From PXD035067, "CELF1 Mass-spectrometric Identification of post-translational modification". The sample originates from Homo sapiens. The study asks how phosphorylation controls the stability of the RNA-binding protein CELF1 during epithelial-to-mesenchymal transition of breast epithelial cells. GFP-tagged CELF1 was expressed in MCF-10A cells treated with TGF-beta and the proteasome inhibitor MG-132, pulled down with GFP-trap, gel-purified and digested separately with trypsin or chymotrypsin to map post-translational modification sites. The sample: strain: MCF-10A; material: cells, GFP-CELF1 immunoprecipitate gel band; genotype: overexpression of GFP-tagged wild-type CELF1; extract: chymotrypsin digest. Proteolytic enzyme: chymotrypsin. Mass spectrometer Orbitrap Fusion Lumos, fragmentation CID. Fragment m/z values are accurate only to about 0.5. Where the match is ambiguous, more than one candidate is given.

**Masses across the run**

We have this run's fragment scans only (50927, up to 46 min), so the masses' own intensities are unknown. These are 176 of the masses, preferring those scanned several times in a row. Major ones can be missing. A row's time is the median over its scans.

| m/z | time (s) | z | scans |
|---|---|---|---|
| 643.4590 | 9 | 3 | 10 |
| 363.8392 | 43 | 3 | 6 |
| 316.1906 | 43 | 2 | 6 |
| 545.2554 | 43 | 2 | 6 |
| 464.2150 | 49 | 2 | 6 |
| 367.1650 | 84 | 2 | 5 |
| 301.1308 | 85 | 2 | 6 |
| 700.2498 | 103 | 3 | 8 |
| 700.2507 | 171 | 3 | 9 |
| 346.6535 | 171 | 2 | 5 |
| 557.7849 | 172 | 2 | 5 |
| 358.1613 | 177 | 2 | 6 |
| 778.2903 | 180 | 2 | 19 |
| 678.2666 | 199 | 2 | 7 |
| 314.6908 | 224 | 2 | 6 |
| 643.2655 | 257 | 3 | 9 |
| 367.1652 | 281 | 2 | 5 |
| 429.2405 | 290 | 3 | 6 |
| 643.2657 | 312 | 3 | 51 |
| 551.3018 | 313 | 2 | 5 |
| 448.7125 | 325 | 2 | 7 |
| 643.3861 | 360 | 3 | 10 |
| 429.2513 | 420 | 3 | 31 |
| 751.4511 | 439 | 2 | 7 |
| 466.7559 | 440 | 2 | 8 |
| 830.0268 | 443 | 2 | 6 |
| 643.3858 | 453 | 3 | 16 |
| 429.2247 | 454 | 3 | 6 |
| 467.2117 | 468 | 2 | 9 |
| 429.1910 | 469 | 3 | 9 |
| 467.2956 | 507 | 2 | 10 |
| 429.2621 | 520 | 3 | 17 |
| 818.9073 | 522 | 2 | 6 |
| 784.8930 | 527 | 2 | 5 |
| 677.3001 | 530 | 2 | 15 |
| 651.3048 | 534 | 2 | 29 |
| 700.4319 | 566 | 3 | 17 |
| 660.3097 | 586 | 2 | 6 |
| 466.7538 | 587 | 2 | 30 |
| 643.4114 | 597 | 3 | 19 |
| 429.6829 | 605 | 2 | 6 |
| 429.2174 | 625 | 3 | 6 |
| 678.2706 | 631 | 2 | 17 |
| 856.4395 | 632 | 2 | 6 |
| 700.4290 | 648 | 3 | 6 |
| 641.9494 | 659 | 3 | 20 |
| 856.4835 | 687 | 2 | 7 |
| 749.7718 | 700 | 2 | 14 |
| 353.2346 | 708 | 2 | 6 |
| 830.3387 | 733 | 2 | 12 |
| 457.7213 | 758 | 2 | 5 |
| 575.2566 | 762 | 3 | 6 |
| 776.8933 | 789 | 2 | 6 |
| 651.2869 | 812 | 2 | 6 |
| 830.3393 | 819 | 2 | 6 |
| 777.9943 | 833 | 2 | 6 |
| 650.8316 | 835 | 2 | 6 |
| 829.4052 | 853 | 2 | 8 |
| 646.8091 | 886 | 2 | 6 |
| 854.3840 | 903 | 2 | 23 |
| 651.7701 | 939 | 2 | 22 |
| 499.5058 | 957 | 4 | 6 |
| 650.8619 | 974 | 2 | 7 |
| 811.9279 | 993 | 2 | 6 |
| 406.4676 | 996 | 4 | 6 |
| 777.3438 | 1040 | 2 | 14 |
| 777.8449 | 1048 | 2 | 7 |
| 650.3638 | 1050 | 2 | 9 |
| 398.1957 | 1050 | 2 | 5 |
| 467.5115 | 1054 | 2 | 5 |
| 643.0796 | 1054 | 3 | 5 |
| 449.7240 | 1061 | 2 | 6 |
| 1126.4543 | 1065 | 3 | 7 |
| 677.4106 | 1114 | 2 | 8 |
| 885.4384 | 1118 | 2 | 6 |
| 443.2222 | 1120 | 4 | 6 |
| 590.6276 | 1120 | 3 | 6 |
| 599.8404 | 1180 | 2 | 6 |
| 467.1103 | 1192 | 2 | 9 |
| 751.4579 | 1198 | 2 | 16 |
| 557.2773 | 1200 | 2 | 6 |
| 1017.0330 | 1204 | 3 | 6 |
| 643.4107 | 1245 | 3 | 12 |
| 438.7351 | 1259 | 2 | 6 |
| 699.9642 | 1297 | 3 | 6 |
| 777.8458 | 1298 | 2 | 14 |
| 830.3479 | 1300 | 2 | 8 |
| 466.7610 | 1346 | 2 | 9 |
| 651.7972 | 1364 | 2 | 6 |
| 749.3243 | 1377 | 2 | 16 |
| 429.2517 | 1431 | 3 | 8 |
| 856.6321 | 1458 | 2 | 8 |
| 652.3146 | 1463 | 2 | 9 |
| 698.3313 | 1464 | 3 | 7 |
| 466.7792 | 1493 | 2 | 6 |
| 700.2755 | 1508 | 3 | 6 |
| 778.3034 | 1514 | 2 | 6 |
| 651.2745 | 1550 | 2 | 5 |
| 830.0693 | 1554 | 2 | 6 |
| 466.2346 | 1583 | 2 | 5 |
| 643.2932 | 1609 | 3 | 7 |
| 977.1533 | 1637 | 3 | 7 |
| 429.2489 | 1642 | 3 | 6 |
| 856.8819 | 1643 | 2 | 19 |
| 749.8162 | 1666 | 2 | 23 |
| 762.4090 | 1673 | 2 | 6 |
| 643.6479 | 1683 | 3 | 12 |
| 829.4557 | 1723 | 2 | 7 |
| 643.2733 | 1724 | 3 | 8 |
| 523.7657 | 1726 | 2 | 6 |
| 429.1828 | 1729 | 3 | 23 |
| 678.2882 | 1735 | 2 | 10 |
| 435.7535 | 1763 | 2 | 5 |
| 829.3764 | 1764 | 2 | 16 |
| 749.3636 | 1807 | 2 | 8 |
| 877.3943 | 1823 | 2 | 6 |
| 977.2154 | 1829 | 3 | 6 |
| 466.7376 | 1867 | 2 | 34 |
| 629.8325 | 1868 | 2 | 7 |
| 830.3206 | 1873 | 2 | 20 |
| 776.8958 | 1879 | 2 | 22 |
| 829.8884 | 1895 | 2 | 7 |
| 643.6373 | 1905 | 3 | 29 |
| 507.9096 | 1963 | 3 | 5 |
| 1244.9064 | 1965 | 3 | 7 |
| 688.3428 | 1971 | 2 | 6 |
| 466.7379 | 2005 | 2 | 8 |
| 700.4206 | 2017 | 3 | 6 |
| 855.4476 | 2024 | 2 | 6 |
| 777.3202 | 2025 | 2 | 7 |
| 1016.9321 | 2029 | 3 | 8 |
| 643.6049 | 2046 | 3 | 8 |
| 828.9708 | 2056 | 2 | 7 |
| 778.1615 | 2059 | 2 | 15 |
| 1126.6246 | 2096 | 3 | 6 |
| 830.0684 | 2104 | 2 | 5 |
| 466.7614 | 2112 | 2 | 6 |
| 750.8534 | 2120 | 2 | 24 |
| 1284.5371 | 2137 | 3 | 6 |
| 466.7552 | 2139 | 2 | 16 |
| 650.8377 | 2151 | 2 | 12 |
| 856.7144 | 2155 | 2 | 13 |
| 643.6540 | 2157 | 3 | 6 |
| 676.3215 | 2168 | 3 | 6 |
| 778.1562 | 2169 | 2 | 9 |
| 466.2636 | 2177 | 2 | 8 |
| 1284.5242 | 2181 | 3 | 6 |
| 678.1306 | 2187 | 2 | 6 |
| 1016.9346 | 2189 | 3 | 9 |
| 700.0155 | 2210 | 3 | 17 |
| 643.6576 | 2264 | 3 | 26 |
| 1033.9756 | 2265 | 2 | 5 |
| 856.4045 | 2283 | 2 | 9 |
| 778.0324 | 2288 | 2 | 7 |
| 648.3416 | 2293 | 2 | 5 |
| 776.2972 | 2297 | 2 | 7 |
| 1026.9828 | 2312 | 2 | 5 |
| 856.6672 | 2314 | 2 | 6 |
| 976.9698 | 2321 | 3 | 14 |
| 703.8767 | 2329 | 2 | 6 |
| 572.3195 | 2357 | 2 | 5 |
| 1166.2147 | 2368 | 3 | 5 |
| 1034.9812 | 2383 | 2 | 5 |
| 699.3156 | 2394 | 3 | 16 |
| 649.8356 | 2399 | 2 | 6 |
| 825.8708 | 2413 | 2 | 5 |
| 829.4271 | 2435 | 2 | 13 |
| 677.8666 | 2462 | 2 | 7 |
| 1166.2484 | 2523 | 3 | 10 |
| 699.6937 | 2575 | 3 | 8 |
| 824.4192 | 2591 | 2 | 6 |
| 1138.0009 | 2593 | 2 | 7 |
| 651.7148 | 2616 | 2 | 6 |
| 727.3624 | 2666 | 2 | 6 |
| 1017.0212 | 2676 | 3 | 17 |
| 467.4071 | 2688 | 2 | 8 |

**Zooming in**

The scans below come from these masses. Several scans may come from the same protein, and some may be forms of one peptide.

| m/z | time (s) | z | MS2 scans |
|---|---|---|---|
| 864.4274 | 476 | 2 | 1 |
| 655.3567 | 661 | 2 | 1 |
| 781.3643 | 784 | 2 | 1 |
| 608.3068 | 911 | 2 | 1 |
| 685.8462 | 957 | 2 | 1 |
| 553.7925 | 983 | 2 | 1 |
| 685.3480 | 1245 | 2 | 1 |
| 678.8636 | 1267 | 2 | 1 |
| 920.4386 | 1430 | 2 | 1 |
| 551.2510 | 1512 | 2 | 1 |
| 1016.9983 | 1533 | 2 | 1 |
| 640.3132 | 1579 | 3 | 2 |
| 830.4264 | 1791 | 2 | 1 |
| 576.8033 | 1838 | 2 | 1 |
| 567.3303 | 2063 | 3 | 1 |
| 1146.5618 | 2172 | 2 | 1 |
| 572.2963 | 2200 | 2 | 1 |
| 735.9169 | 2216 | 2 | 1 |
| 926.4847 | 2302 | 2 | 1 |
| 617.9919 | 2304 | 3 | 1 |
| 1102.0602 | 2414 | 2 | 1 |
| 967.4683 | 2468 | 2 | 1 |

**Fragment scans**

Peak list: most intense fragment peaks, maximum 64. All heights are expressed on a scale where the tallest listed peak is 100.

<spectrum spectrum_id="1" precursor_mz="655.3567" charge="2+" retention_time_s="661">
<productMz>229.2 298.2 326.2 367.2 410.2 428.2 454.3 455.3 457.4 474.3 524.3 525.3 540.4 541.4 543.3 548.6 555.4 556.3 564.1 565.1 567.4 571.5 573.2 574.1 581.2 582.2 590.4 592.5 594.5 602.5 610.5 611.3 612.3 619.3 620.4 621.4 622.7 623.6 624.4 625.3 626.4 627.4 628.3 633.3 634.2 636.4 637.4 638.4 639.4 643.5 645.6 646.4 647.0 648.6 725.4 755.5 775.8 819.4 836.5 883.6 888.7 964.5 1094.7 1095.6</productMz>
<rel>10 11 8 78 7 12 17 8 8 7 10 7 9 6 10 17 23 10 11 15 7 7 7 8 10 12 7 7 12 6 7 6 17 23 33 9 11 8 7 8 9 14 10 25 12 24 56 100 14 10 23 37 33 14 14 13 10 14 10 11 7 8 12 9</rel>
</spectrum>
Sequences that fit:
* SKLQQGIKSGTY	99%
Labelled peaks:
410.2 → y4-NH3
457.4 → b4
555.4 → y5
556.3 → y5 isotope
565.1 → b11++
567.4 → b5-H2O
625.3 → b6-NH3
646.4 → precursor-H2O++
725.4 → y7
755.5 → b7
836.5 → y8-NH3
883.6 → b8
964.5 → y9-NH3
1094.7 → y10
1095.6 → y10 isotope

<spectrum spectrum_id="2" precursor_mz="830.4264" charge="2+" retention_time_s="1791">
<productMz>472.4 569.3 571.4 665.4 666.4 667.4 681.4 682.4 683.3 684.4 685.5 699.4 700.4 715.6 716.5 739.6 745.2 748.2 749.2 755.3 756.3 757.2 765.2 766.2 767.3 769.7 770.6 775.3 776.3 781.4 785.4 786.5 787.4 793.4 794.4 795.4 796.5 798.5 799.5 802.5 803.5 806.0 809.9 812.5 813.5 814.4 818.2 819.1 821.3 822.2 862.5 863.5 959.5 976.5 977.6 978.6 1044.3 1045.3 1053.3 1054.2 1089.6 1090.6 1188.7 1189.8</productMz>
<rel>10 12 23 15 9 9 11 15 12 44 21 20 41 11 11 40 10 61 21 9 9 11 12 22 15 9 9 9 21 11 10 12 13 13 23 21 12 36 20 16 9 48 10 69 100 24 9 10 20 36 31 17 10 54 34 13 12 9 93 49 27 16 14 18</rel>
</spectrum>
Sequences that fit:
* VMQIVINPKDNNQF	99%
Labelled peaks:
472.4 → b4
571.4 → b5
667.4 → b6-NH3
684.4 → b6
685.5 → b6 isotope
715.6 → y12++
748.2 → b13++
798.5 → b7
799.5 → b7 isotope
862.5 → y7
863.5 → y7 isotope
959.5 → y8-NH3
976.5 → y8
977.6 → y8 isotope
1089.6 → y9
1090.6 → y9 isotope
1188.7 → y10

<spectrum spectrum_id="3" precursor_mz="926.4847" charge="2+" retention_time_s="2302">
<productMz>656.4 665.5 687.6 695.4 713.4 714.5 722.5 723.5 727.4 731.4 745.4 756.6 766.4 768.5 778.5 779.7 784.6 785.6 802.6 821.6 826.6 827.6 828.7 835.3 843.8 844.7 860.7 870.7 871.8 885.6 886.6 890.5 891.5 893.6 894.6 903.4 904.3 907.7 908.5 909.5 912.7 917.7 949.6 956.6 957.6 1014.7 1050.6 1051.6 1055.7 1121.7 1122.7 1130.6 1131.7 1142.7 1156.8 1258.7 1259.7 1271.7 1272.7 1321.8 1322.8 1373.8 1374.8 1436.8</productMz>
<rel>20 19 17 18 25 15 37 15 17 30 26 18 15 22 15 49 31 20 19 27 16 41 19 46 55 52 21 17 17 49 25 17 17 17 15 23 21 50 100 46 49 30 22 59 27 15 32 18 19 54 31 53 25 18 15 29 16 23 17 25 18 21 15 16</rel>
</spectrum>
Sequences that fit:
* STQVDTVATKVKDALEF	99%
Labelled peaks:
713.4 → b7-H2O
722.5 → y6
723.5 → y6 isotope
731.4 → b7
768.5 → y14++
779.7 → b15++
802.6 → b8
821.6 → y7
903.4 → b9
917.7 → precursor-H2O++
949.6 → y8
1050.6 → y9
1051.6 → y9 isotope
1121.7 → y10
1122.7 → y10 isotope
1130.6 → b11
1131.7 → b11 isotope
1258.7 → b12
1259.7 → b12 isotope
1321.8 → y12
1322.8 → y12 isotope
1373.8 → b13
1374.8 → b13 isotope
1436.8 → y13

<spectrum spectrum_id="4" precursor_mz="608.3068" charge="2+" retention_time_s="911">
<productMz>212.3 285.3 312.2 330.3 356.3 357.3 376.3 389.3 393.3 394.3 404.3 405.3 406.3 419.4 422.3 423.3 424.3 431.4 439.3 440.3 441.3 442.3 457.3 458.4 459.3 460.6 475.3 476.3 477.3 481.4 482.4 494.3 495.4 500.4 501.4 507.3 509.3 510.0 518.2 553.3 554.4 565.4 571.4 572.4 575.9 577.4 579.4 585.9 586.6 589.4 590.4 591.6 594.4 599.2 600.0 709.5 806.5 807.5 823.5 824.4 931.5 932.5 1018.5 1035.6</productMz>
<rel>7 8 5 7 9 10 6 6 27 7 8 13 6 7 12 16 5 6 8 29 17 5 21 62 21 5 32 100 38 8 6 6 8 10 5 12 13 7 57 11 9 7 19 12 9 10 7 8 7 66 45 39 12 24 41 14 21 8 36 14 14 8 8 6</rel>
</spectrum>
Sequences that fit:
* QRPVIDNPNY	99%
Labelled peaks:
285.3 → b2
376.3 → y3-NH3
393.3 → y3
394.3 → y3 isotope
481.4 → b4
507.3 → y4
518.2 → b9++
577.4 → b5-NH3
594.4 → b5
599.2 → precursor-H2O++
709.5 → b6
806.5 → b7-NH3
807.5 → b7-NH3 isotope
823.5 → b7
824.4 → b7 isotope
931.5 → y8
932.5 → y8 isotope

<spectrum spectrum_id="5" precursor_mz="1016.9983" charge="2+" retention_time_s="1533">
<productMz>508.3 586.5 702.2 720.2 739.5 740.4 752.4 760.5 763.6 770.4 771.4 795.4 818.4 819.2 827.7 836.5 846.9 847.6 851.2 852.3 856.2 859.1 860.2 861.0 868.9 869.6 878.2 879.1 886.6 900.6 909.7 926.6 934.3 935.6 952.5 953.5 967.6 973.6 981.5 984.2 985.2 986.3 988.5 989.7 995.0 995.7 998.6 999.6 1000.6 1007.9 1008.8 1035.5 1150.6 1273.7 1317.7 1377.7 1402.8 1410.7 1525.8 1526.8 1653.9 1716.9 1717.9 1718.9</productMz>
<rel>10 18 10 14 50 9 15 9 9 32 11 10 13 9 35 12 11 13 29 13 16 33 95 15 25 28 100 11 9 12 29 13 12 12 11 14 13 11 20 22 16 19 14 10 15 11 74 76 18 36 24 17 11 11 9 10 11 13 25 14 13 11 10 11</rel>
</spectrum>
Sequences that fit:
* SKTPELNLDQFHDKTPY	99%
Labelled peaks:
508.3 → y4
752.4 → b7-H2O
760.5 → y6
763.6 → b13++
770.4 → b7
771.4 → b7 isotope
827.7 → b14++
859.1 → y14++
878.2 → b15++
909.7 → y15++
926.6 → b16++
973.6 → y16++
981.5 → b9-NH3
998.6 → b9
1007.9 → precursor-H2O++
1035.5 → y8
1150.6 → y9
1273.7 → b11
1377.7 → y11
1410.7 → b12
1525.8 → b13
1526.8 → b13 isotope
1653.9 → b14
1716.9 → y14
1717.9 → y14 isotope

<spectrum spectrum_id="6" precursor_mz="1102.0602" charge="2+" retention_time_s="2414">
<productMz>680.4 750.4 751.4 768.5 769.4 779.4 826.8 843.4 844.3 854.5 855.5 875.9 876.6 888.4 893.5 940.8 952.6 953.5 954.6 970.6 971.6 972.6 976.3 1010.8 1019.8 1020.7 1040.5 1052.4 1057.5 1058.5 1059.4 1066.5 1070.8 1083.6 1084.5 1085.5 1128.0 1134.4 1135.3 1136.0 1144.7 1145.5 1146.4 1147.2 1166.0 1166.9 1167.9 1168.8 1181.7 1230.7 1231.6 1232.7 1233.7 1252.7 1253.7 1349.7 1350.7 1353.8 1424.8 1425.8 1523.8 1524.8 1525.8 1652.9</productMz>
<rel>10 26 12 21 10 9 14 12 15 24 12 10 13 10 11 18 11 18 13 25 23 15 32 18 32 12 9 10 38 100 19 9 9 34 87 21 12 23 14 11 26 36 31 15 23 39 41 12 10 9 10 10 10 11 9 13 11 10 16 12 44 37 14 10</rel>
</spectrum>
Sequences that fit:
* RLAPITSDPTEATAVGAVEASF	99%
Labelled peaks:
680.4 → y7
779.4 → y8
854.5 → b8
855.5 → b8 isotope
976.3 → b20++
1019.8 → b21++
1052.4 → b10
1181.7 → b11
1252.7 → y13 or b12
1349.7 → y14
1350.7 → y14 isotope
1353.8 → b13
1424.8 → b14
1425.8 → b14 isotope
1523.8 → b15
1524.8 → b15 isotope
1652.9 → y17

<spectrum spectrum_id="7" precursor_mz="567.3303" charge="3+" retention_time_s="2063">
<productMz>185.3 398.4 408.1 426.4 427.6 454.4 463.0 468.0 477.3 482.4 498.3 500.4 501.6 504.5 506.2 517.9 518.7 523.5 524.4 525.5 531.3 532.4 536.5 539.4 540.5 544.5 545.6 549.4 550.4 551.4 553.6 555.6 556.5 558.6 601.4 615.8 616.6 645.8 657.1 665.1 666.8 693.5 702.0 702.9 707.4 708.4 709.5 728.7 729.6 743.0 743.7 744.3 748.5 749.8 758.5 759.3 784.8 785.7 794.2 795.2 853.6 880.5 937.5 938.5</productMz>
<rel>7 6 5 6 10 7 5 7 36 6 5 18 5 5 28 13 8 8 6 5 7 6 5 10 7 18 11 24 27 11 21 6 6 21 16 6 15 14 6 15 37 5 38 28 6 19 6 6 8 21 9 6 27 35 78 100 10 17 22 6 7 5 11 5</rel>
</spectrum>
Sequences that fit:
* IAIATGGRIVPRFSEL	99%
Labelled peaks:
427.6 → b9++
477.3 → b10++
506.2 → y14+++
615.8 → y11++
666.8 → y12++
702.0 → y13++
748.5 → y6
758.5 → y14++
784.8 → b15++ or y15-H2O++
794.2 → y15++
853.6 → b9

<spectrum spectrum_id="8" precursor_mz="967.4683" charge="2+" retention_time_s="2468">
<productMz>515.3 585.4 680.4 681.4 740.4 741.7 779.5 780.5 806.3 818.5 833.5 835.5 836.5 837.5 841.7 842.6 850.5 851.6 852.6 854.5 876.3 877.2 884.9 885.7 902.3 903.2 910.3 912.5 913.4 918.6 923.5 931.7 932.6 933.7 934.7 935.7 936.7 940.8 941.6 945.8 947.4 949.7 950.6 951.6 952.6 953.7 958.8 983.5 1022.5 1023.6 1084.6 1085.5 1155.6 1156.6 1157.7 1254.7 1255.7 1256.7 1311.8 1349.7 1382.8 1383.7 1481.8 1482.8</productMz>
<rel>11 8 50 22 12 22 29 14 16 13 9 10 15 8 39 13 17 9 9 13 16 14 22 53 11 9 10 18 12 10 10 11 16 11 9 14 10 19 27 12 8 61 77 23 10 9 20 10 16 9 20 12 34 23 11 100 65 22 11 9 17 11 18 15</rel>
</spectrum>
Compared with scan 6, this peptide measures about 269.18 Da lighter. Shared peaks include scan 6's y7, y8 and y14. Moved by the same mass: scan 6's b8 to 585.4 (b6 here), b11 to 912.5 (b9 here), b13 to 1084.6 (b11 here), b14 to 1155.6 (b12 here), b15 to 1254.7 (b13 here).
Sequences that fit:
* APITSDPTEATAVGAVEASF	90%
Labelled peaks:
585.4 → b6
680.4 → y7
681.4 → y7 isotope
779.5 → y8
780.5 → y8 isotope
850.5 → y9
851.6 → y9 isotope
912.5 → b9
913.4 → b9 isotope
958.8 → precursor-H2O++
983.5 → b10
1022.5 → y11
1023.6 → y11 isotope
1084.6 → b11
1085.5 → b11 isotope
1155.6 → b12
1156.6 → b12 isotope
1254.7 → b13
1255.7 → b13 isotope
1311.8 → b14
1349.7 → y14
1382.8 → b15
1383.7 → b15 isotope
1481.8 → b16
1482.8 → b16 isotope

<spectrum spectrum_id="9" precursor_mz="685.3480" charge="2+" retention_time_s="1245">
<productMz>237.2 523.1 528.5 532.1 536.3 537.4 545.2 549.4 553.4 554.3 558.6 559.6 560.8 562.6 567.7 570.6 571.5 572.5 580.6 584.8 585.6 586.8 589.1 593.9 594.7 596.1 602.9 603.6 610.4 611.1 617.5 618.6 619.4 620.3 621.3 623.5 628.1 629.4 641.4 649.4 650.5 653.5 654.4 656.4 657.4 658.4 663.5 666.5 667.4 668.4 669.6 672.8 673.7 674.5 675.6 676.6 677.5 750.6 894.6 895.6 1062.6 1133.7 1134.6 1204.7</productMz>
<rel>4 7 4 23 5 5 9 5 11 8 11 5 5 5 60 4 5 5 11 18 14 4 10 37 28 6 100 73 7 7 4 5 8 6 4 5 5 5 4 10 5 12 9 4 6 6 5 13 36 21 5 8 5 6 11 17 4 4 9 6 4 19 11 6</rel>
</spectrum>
Sequences that fit: no peptide assigned

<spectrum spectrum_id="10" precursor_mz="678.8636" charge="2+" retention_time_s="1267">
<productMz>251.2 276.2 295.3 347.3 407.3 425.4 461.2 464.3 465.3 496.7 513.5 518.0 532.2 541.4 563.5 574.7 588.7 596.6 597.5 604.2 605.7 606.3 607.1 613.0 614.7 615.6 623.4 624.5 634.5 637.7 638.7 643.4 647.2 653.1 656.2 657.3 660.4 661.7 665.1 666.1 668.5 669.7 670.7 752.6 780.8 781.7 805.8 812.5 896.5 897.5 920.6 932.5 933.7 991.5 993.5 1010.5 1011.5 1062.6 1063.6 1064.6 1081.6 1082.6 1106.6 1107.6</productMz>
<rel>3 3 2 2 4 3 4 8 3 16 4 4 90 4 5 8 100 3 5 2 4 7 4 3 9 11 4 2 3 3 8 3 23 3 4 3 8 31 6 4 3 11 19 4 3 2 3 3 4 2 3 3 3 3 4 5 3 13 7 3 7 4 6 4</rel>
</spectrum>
Sequences that fit:
* HLIAREAEAAIY	99%
Labelled peaks:
251.2 → b2
295.3 → y2
407.3 → a4
532.2 → b10++
563.5 → a5
588.7 → b11++
669.7 → precursor-H2O++
920.6 → b8
991.5 → b9
993.5 → y9
1062.6 → b10
1063.6 → b10 isotope
1106.6 → y10
1107.6 → y10 isotope

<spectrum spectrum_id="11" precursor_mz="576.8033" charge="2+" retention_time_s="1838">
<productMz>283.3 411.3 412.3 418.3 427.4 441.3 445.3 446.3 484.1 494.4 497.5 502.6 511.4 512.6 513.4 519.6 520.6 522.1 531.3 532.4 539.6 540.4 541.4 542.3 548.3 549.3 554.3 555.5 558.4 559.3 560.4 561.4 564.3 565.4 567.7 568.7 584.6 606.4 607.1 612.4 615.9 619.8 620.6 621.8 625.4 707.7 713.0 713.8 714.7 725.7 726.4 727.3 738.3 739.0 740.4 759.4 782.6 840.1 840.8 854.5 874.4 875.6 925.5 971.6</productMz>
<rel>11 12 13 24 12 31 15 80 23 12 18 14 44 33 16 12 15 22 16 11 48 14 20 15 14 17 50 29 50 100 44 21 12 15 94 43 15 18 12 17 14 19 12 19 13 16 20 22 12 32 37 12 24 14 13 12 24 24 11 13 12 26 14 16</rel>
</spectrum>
Sequences that fit:
* GAVAKQGFDFL	99%
Labelled peaks:
427.4 → b5
511.4 → b10++
541.4 → y4
567.7 → precursor-H2O++
612.4 → b7
726.4 → y6
727.3 → y6 isotope
759.4 → b8
854.5 → y7
874.4 → b9
925.5 → y8

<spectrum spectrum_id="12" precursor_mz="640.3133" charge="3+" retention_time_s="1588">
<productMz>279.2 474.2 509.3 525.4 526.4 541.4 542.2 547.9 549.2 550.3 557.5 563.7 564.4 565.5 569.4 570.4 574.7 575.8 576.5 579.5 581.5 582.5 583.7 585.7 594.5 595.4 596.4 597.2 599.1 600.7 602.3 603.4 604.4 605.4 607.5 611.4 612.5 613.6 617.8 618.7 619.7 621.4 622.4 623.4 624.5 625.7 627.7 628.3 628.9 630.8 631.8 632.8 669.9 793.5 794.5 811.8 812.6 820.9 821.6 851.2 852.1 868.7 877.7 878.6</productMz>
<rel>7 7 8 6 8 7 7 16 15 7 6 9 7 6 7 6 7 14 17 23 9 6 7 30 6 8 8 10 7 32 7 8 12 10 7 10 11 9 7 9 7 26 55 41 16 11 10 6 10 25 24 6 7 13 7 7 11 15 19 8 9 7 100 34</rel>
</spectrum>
Sequences that fit:
* SGPTMRYLRTSQDFLF	15%
* MM(+15.99)KSQ(+0.98)GLVSFKDVAVDF	10%
* M(+15.99)MKSQ(+0.98)GLVSFKDVAVDF	10%
Labelled peaks under the best match:
279.2 → y2
474.2 → b5
541.4 → y4
547.9 → b14+++
563.7 → y9++
793.5 → b7
794.5 → b7 isotope
820.9 → b14++
877.7 → b15++

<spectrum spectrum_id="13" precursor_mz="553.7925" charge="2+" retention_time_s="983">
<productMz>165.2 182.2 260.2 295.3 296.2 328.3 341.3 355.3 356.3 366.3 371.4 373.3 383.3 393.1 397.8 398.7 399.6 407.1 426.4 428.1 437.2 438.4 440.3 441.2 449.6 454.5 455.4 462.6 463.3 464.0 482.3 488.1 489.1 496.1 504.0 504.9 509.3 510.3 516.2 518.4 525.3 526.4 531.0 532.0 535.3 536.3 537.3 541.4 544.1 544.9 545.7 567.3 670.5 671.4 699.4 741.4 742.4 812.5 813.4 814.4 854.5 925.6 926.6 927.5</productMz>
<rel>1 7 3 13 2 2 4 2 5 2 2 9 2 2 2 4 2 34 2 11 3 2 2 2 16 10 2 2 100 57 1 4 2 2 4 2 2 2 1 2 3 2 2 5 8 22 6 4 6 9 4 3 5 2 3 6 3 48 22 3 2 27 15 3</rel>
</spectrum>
Compared with scan 10, this peptide measures about 250.14 Da lighter. Shared peaks include scan 10's y2. Moved by the same mass, divided by the ion's charge: scan 10's b8 to 670.5 (b6 here), b9 to 741.4 (b7 here), b10 to 812.5 (b8 here), b10++ to 407.1 (b8++ here), b11++ to 463.3 (b9++ here).
Sequences that fit:
* IAREAEAAIY	99%
Labelled peaks:
182.2 → y1
295.3 → y2
341.3 → b3
366.3 → y3
407.1 → b8++
437.2 → y4
454.5 → b9-H2O++
463.3 → b9++
541.4 → b5
544.9 → precursor-H2O++
670.5 → b6
671.4 → b6 isotope
741.4 → b7
742.4 → b7 isotope
812.5 → b8
813.4 → b8 isotope
925.6 → b9
926.6 → b9 isotope

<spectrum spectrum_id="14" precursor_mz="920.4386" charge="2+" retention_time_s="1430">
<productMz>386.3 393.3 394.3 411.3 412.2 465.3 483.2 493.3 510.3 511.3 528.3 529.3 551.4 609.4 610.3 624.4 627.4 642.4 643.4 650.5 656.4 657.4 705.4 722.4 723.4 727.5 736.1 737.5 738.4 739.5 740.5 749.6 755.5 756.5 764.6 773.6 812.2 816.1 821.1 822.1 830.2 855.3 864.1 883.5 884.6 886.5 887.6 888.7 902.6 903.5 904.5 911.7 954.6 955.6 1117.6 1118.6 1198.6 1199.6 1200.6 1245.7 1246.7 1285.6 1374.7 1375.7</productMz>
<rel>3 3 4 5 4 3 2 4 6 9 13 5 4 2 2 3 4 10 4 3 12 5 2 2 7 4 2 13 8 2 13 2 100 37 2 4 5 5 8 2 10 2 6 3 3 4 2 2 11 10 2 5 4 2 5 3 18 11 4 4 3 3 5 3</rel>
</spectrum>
Sequences that fit:
* LPKDTSPGSAYQEGGGLY	99%
Labelled peaks:
624.4 → b6-H2O
642.4 → b6
643.4 → b6 isotope
705.4 → y7-H2O
722.4 → b7-NH3
723.4 → y7
830.2 → b17++
864.1 → y17++
883.5 → b9
886.5 → y8
887.6 → y8 isotope
954.6 → b10
955.6 → b10 isotope
1117.6 → b11
1118.6 → b11 isotope
1198.6 → y12
1199.6 → y12 isotope
1245.7 → b12
1246.7 → b12 isotope
1285.6 → y13
1374.7 → b13
1375.7 → b13 isotope

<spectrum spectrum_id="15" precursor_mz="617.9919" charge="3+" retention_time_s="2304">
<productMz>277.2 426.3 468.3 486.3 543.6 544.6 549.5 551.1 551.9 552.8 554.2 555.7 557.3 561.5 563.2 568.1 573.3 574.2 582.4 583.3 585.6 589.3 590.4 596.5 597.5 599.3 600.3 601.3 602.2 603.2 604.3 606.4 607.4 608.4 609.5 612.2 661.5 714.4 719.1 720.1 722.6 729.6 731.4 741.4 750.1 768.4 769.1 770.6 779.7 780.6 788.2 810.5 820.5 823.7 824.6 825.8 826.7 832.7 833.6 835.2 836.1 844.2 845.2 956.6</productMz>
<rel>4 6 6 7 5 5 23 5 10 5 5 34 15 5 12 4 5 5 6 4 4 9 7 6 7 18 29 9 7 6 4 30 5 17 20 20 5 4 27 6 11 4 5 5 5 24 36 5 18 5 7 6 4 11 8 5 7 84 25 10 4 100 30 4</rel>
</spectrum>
The same neutral mass as scan 3, in a different charge state and at about the same time. The peaks in common include that scan's b7, b15++ and y14++.
Sequences that fit:
* STQVDTVATKVKDALEF	99%
Labelled peaks:
277.2 → y2-H2O
555.7 → y15+++
561.5 → y10++
563.2 → b16+++
589.3 → y16+++
612.2 → precursor-H2O+++
661.5 → y12++
719.1 → y13++
722.6 → y6 or b14++
731.4 → b7
768.4 → y14++
779.7 → b15++
832.7 → y15++
835.2 → b16-H2O++
844.2 → b16++

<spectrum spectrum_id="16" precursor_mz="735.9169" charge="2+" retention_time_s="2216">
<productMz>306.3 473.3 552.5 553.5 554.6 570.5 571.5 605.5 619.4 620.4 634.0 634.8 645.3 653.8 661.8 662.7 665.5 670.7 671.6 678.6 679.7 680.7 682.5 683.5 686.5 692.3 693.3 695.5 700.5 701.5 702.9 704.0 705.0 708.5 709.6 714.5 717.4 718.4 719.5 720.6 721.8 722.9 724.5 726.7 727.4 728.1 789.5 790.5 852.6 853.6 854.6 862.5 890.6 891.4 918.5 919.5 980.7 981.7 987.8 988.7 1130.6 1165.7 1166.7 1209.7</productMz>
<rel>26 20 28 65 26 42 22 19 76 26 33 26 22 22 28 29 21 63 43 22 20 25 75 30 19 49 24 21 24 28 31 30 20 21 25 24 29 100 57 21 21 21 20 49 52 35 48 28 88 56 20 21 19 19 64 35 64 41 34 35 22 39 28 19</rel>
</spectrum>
Sequences that fit:
* VLKLVEGLQGQTW	99%
Labelled peaks:
306.3 → y2
473.3 → y4-H2O
553.5 → b5
554.6 → b5 isotope
619.4 → y5
620.4 → y5 isotope
634.0 → b12++
665.5 → b6-NH3
682.5 → b6
683.5 → b6 isotope
686.5 → y12++
726.7 → precursor-H2O++
789.5 → y7
790.5 → y7 isotope
852.6 → b8
853.6 → b8 isotope
918.5 → y8
919.5 → y8 isotope
980.7 → b9
981.7 → b9 isotope
1130.6 → y10
1165.7 → b11
1166.7 → b11 isotope

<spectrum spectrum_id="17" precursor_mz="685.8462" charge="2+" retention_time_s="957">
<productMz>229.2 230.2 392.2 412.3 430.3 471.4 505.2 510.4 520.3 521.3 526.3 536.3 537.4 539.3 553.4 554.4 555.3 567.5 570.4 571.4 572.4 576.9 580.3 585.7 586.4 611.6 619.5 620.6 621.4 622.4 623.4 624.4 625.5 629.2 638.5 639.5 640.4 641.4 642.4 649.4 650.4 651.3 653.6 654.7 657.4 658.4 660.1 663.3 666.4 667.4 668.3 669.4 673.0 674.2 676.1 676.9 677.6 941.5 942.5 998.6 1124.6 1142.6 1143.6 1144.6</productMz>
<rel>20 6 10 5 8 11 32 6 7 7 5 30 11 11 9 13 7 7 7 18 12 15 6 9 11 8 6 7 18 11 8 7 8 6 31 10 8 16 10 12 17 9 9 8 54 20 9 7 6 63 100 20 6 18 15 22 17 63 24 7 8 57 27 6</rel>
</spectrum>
Sequences that fit:
* LSTQPGREEGSPL	98%
Labelled peaks:
229.2 → y2
412.3 → b4-H2O
430.3 → b4
471.4 → y9++
510.4 → b5-NH3
526.3 → y10-H2O++
567.5 → b6-NH3
676.9 → precursor-H2O++
941.5 → y9
942.5 → y9 isotope
998.6 → b9
1124.6 → b11-H2O
1142.6 → b11
1143.6 → b11 isotope

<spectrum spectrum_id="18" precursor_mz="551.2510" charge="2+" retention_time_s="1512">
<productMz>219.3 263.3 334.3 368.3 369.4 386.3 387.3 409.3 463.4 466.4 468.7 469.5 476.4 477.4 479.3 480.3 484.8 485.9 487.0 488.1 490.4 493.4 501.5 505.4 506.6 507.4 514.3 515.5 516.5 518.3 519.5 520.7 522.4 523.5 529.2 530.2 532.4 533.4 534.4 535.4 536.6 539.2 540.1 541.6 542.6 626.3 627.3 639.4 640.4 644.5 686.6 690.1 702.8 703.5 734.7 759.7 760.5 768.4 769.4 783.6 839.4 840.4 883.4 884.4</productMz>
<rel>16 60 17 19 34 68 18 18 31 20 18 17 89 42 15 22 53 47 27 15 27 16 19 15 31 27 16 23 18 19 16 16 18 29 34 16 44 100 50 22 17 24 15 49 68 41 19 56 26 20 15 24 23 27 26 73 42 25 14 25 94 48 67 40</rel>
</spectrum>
Sequences that fit:
* AFDEYGRPF	98%
Labelled peaks:
219.3 → b2
263.3 → y2
334.3 → b3
463.4 → b4
476.4 → y4
542.6 → precursor-H2O++
626.3 → b5
627.3 → b5 isotope
639.4 → y5
640.4 → y5 isotope
768.4 → y6
769.4 → y6 isotope
839.4 → b7
840.4 → b7 isotope
883.4 → y7
884.4 → y7 isotope

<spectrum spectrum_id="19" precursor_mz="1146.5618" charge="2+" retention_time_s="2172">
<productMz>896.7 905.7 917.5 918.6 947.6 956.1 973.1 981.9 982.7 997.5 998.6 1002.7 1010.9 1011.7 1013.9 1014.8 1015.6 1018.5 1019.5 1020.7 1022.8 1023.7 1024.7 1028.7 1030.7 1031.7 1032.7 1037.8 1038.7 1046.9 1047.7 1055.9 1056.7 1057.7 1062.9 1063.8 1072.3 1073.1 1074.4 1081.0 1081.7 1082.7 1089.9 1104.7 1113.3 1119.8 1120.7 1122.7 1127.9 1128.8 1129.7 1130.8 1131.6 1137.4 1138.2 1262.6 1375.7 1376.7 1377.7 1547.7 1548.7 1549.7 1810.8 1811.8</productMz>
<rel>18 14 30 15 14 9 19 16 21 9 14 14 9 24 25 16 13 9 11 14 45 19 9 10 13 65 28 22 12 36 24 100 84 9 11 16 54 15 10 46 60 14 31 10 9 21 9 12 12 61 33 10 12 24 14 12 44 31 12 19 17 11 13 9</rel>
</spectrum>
Sequences that fit:
* MVELSKSQDDEIGDGTTGVVVL	90%
Labelled peaks:
917.5 → y10
918.6 → y10 isotope
1018.5 → b9
1030.7 → y11
1031.7 → y20++ or b20++
1081.0 → y21++ or b21++
1262.6 → b11
1375.7 → b12
1376.7 → b12 isotope
1547.7 → b14
1548.7 → b14 isotope

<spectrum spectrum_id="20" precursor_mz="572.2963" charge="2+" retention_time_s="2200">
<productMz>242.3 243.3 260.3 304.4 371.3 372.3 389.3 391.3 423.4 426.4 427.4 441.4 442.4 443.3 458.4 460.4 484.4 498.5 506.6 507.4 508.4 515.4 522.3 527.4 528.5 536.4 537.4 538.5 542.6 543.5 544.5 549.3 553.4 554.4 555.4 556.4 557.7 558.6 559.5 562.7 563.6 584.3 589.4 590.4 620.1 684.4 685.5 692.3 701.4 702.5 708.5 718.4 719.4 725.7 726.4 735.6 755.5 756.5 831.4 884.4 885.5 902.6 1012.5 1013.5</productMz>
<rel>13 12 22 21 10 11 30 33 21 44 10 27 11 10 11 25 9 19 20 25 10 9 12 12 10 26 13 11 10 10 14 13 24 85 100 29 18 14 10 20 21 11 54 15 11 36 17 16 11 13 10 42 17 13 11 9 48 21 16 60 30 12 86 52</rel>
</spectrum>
Sequences that fit:
* AGALLEEAEQL	99%
Labelled peaks:
260.3 → y2
389.3 → y3
426.4 → b5
427.4 → b5 isotope
460.4 → y4
555.4 → b6
556.4 → b6 isotope
563.6 → precursor-H2O++
589.4 → y5
590.4 → y5 isotope
684.4 → b7
685.5 → b7 isotope
701.4 → y6-NH3
718.4 → y6
719.4 → y6 isotope
755.5 → b8
756.5 → b8 isotope
831.4 → y7
884.4 → b9
885.5 → b9 isotope
1012.5 → b10
1013.5 → b10 isotope

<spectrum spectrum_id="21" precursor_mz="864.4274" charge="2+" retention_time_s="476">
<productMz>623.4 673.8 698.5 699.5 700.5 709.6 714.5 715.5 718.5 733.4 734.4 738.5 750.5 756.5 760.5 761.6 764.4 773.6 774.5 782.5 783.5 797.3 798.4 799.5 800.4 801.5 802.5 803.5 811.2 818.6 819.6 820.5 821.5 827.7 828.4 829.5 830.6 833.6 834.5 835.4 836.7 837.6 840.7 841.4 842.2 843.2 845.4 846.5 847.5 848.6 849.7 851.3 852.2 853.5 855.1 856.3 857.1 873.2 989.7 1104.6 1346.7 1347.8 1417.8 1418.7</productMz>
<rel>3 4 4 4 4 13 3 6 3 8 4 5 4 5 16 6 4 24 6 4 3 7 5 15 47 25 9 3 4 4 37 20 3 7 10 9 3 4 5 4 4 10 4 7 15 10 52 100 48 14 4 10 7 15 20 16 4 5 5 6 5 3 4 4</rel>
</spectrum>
Sequences that fit:
* SKAKKDDTDDEIAKY via the M+1 peak	99%
Labelled peaks:
623.4 → y5
709.6 → b13++
738.5 → y6
773.6 → b7 or b14++
853.5 → y7
855.1 → precursor-H2O++
989.7 → b9
1104.6 → b10
1346.7 → b12
1347.8 → b12 isotope
1417.8 → b13
1418.7 → b13 isotope

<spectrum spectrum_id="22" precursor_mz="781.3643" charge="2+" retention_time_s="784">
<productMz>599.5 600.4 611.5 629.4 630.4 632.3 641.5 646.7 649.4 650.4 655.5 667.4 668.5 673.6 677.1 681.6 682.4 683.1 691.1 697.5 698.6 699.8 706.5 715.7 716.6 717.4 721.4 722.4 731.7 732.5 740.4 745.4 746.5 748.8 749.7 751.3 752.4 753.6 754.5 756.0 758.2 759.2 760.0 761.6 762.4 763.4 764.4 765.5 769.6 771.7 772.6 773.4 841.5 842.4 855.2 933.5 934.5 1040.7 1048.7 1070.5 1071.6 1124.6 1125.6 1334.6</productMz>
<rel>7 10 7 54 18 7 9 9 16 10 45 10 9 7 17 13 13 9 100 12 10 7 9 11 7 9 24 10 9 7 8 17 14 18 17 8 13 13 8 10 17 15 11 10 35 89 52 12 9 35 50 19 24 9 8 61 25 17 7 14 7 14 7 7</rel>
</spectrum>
Sequences that fit:
* KVTYHPDGPEGQAY	99%
Labelled peaks:
611.5 → b5-H2O
629.4 → b5
630.4 → b5 isotope
655.5 → b12++
691.1 → b13++
717.4 → y13++
721.4 → y7
722.4 → y7 isotope
772.6 → precursor-H2O++
841.5 → b7
842.4 → b7 isotope
933.5 → y9
934.5 → y9 isotope
1070.5 → y10
1071.6 → y10 isotope
1124.6 → b10
1125.6 → b10 isotope
1334.6 → y12

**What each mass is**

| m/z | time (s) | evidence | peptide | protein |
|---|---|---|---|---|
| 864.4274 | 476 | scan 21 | SKAKKDDTDDEIAKY via the M+1 peak | CANX |
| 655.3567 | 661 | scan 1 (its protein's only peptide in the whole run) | SKLQQGIKSGTY | DIS3 (rests on one peptide) |
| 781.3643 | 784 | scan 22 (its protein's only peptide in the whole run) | KVTYHPDGPEGQAY | KARS1 (rests on one peptide) |
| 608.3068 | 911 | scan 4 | QRPVIDNPNY | CANX |
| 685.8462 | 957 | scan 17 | LSTQPGREEGSPL | SLC3A2 |
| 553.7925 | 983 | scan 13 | IAREAEAAIY | PKM |
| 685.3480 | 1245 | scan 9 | not assigned | - |
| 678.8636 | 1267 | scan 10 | HLIAREAEAAIY | PKM |
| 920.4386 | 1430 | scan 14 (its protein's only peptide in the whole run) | LPKDTSPGSAYQEGGGLY | PSMD1 (rests on one peptide) |
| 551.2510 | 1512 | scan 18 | AFDEYGRPF | CCT5 |
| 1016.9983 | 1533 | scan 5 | SKTPELNLDQFHDKTPY | CANX |
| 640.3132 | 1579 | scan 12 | SGPTMRYLRTSQDFLF (only a guess) | - |
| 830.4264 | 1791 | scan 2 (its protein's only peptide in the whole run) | VMQIVINPKDNNQF | COPB2 (rests on one peptide) |
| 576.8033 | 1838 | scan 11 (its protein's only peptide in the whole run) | GAVAKQGFDFL | PRMT5 (rests on one peptide) |
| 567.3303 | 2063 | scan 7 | IAIATGGRIVPRFSEL | CCT5 |
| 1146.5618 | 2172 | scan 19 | MVELSKSQDDEIGDGTTGVVVL | CCT5 |
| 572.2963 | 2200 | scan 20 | AGALLEEAEQL | CCT5 |
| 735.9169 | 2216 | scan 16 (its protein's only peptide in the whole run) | VLKLVEGLQGQTW | ILVBL (rests on one peptide) |
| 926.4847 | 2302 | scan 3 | STQVDTVATKVKDALEF | SLC3A2 |
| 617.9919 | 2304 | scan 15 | STQVDTVATKVKDALEF | SLC3A2 |
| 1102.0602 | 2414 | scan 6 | RLAPITSDPTEATAVGAVEASF | PKM |
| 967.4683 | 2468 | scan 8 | APITSDPTEATAVGAVEASF | PKM |

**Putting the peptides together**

- Scans 3, 15 and 17: 2 peptides of Amino acid transporter heavy chain SLC3A2 (SLC3A2, P08195). These scans cover residues 320-336 and 597-609 of its 630 residues.
- Scans 4, 5 and 21: 3 peptides of Calnexin (CANX, P27824). These scans cover residues 86-100, 169-185 and 370-379 of its 592 residues.
- Scans 6, 8, 10 and 13: 4 peptides of Pyruvate kinase PKM (PKM, P14618). These scans cover residues 379-390 and 400-421 of its 531 residues.
- Scans 7, 18, 19 and 20: 4 peptides of T-complex protein 1 subunit epsilon (CCT5, P48643). These scans cover residues 8-16, 91-123 and 333-348 of its 541 residues.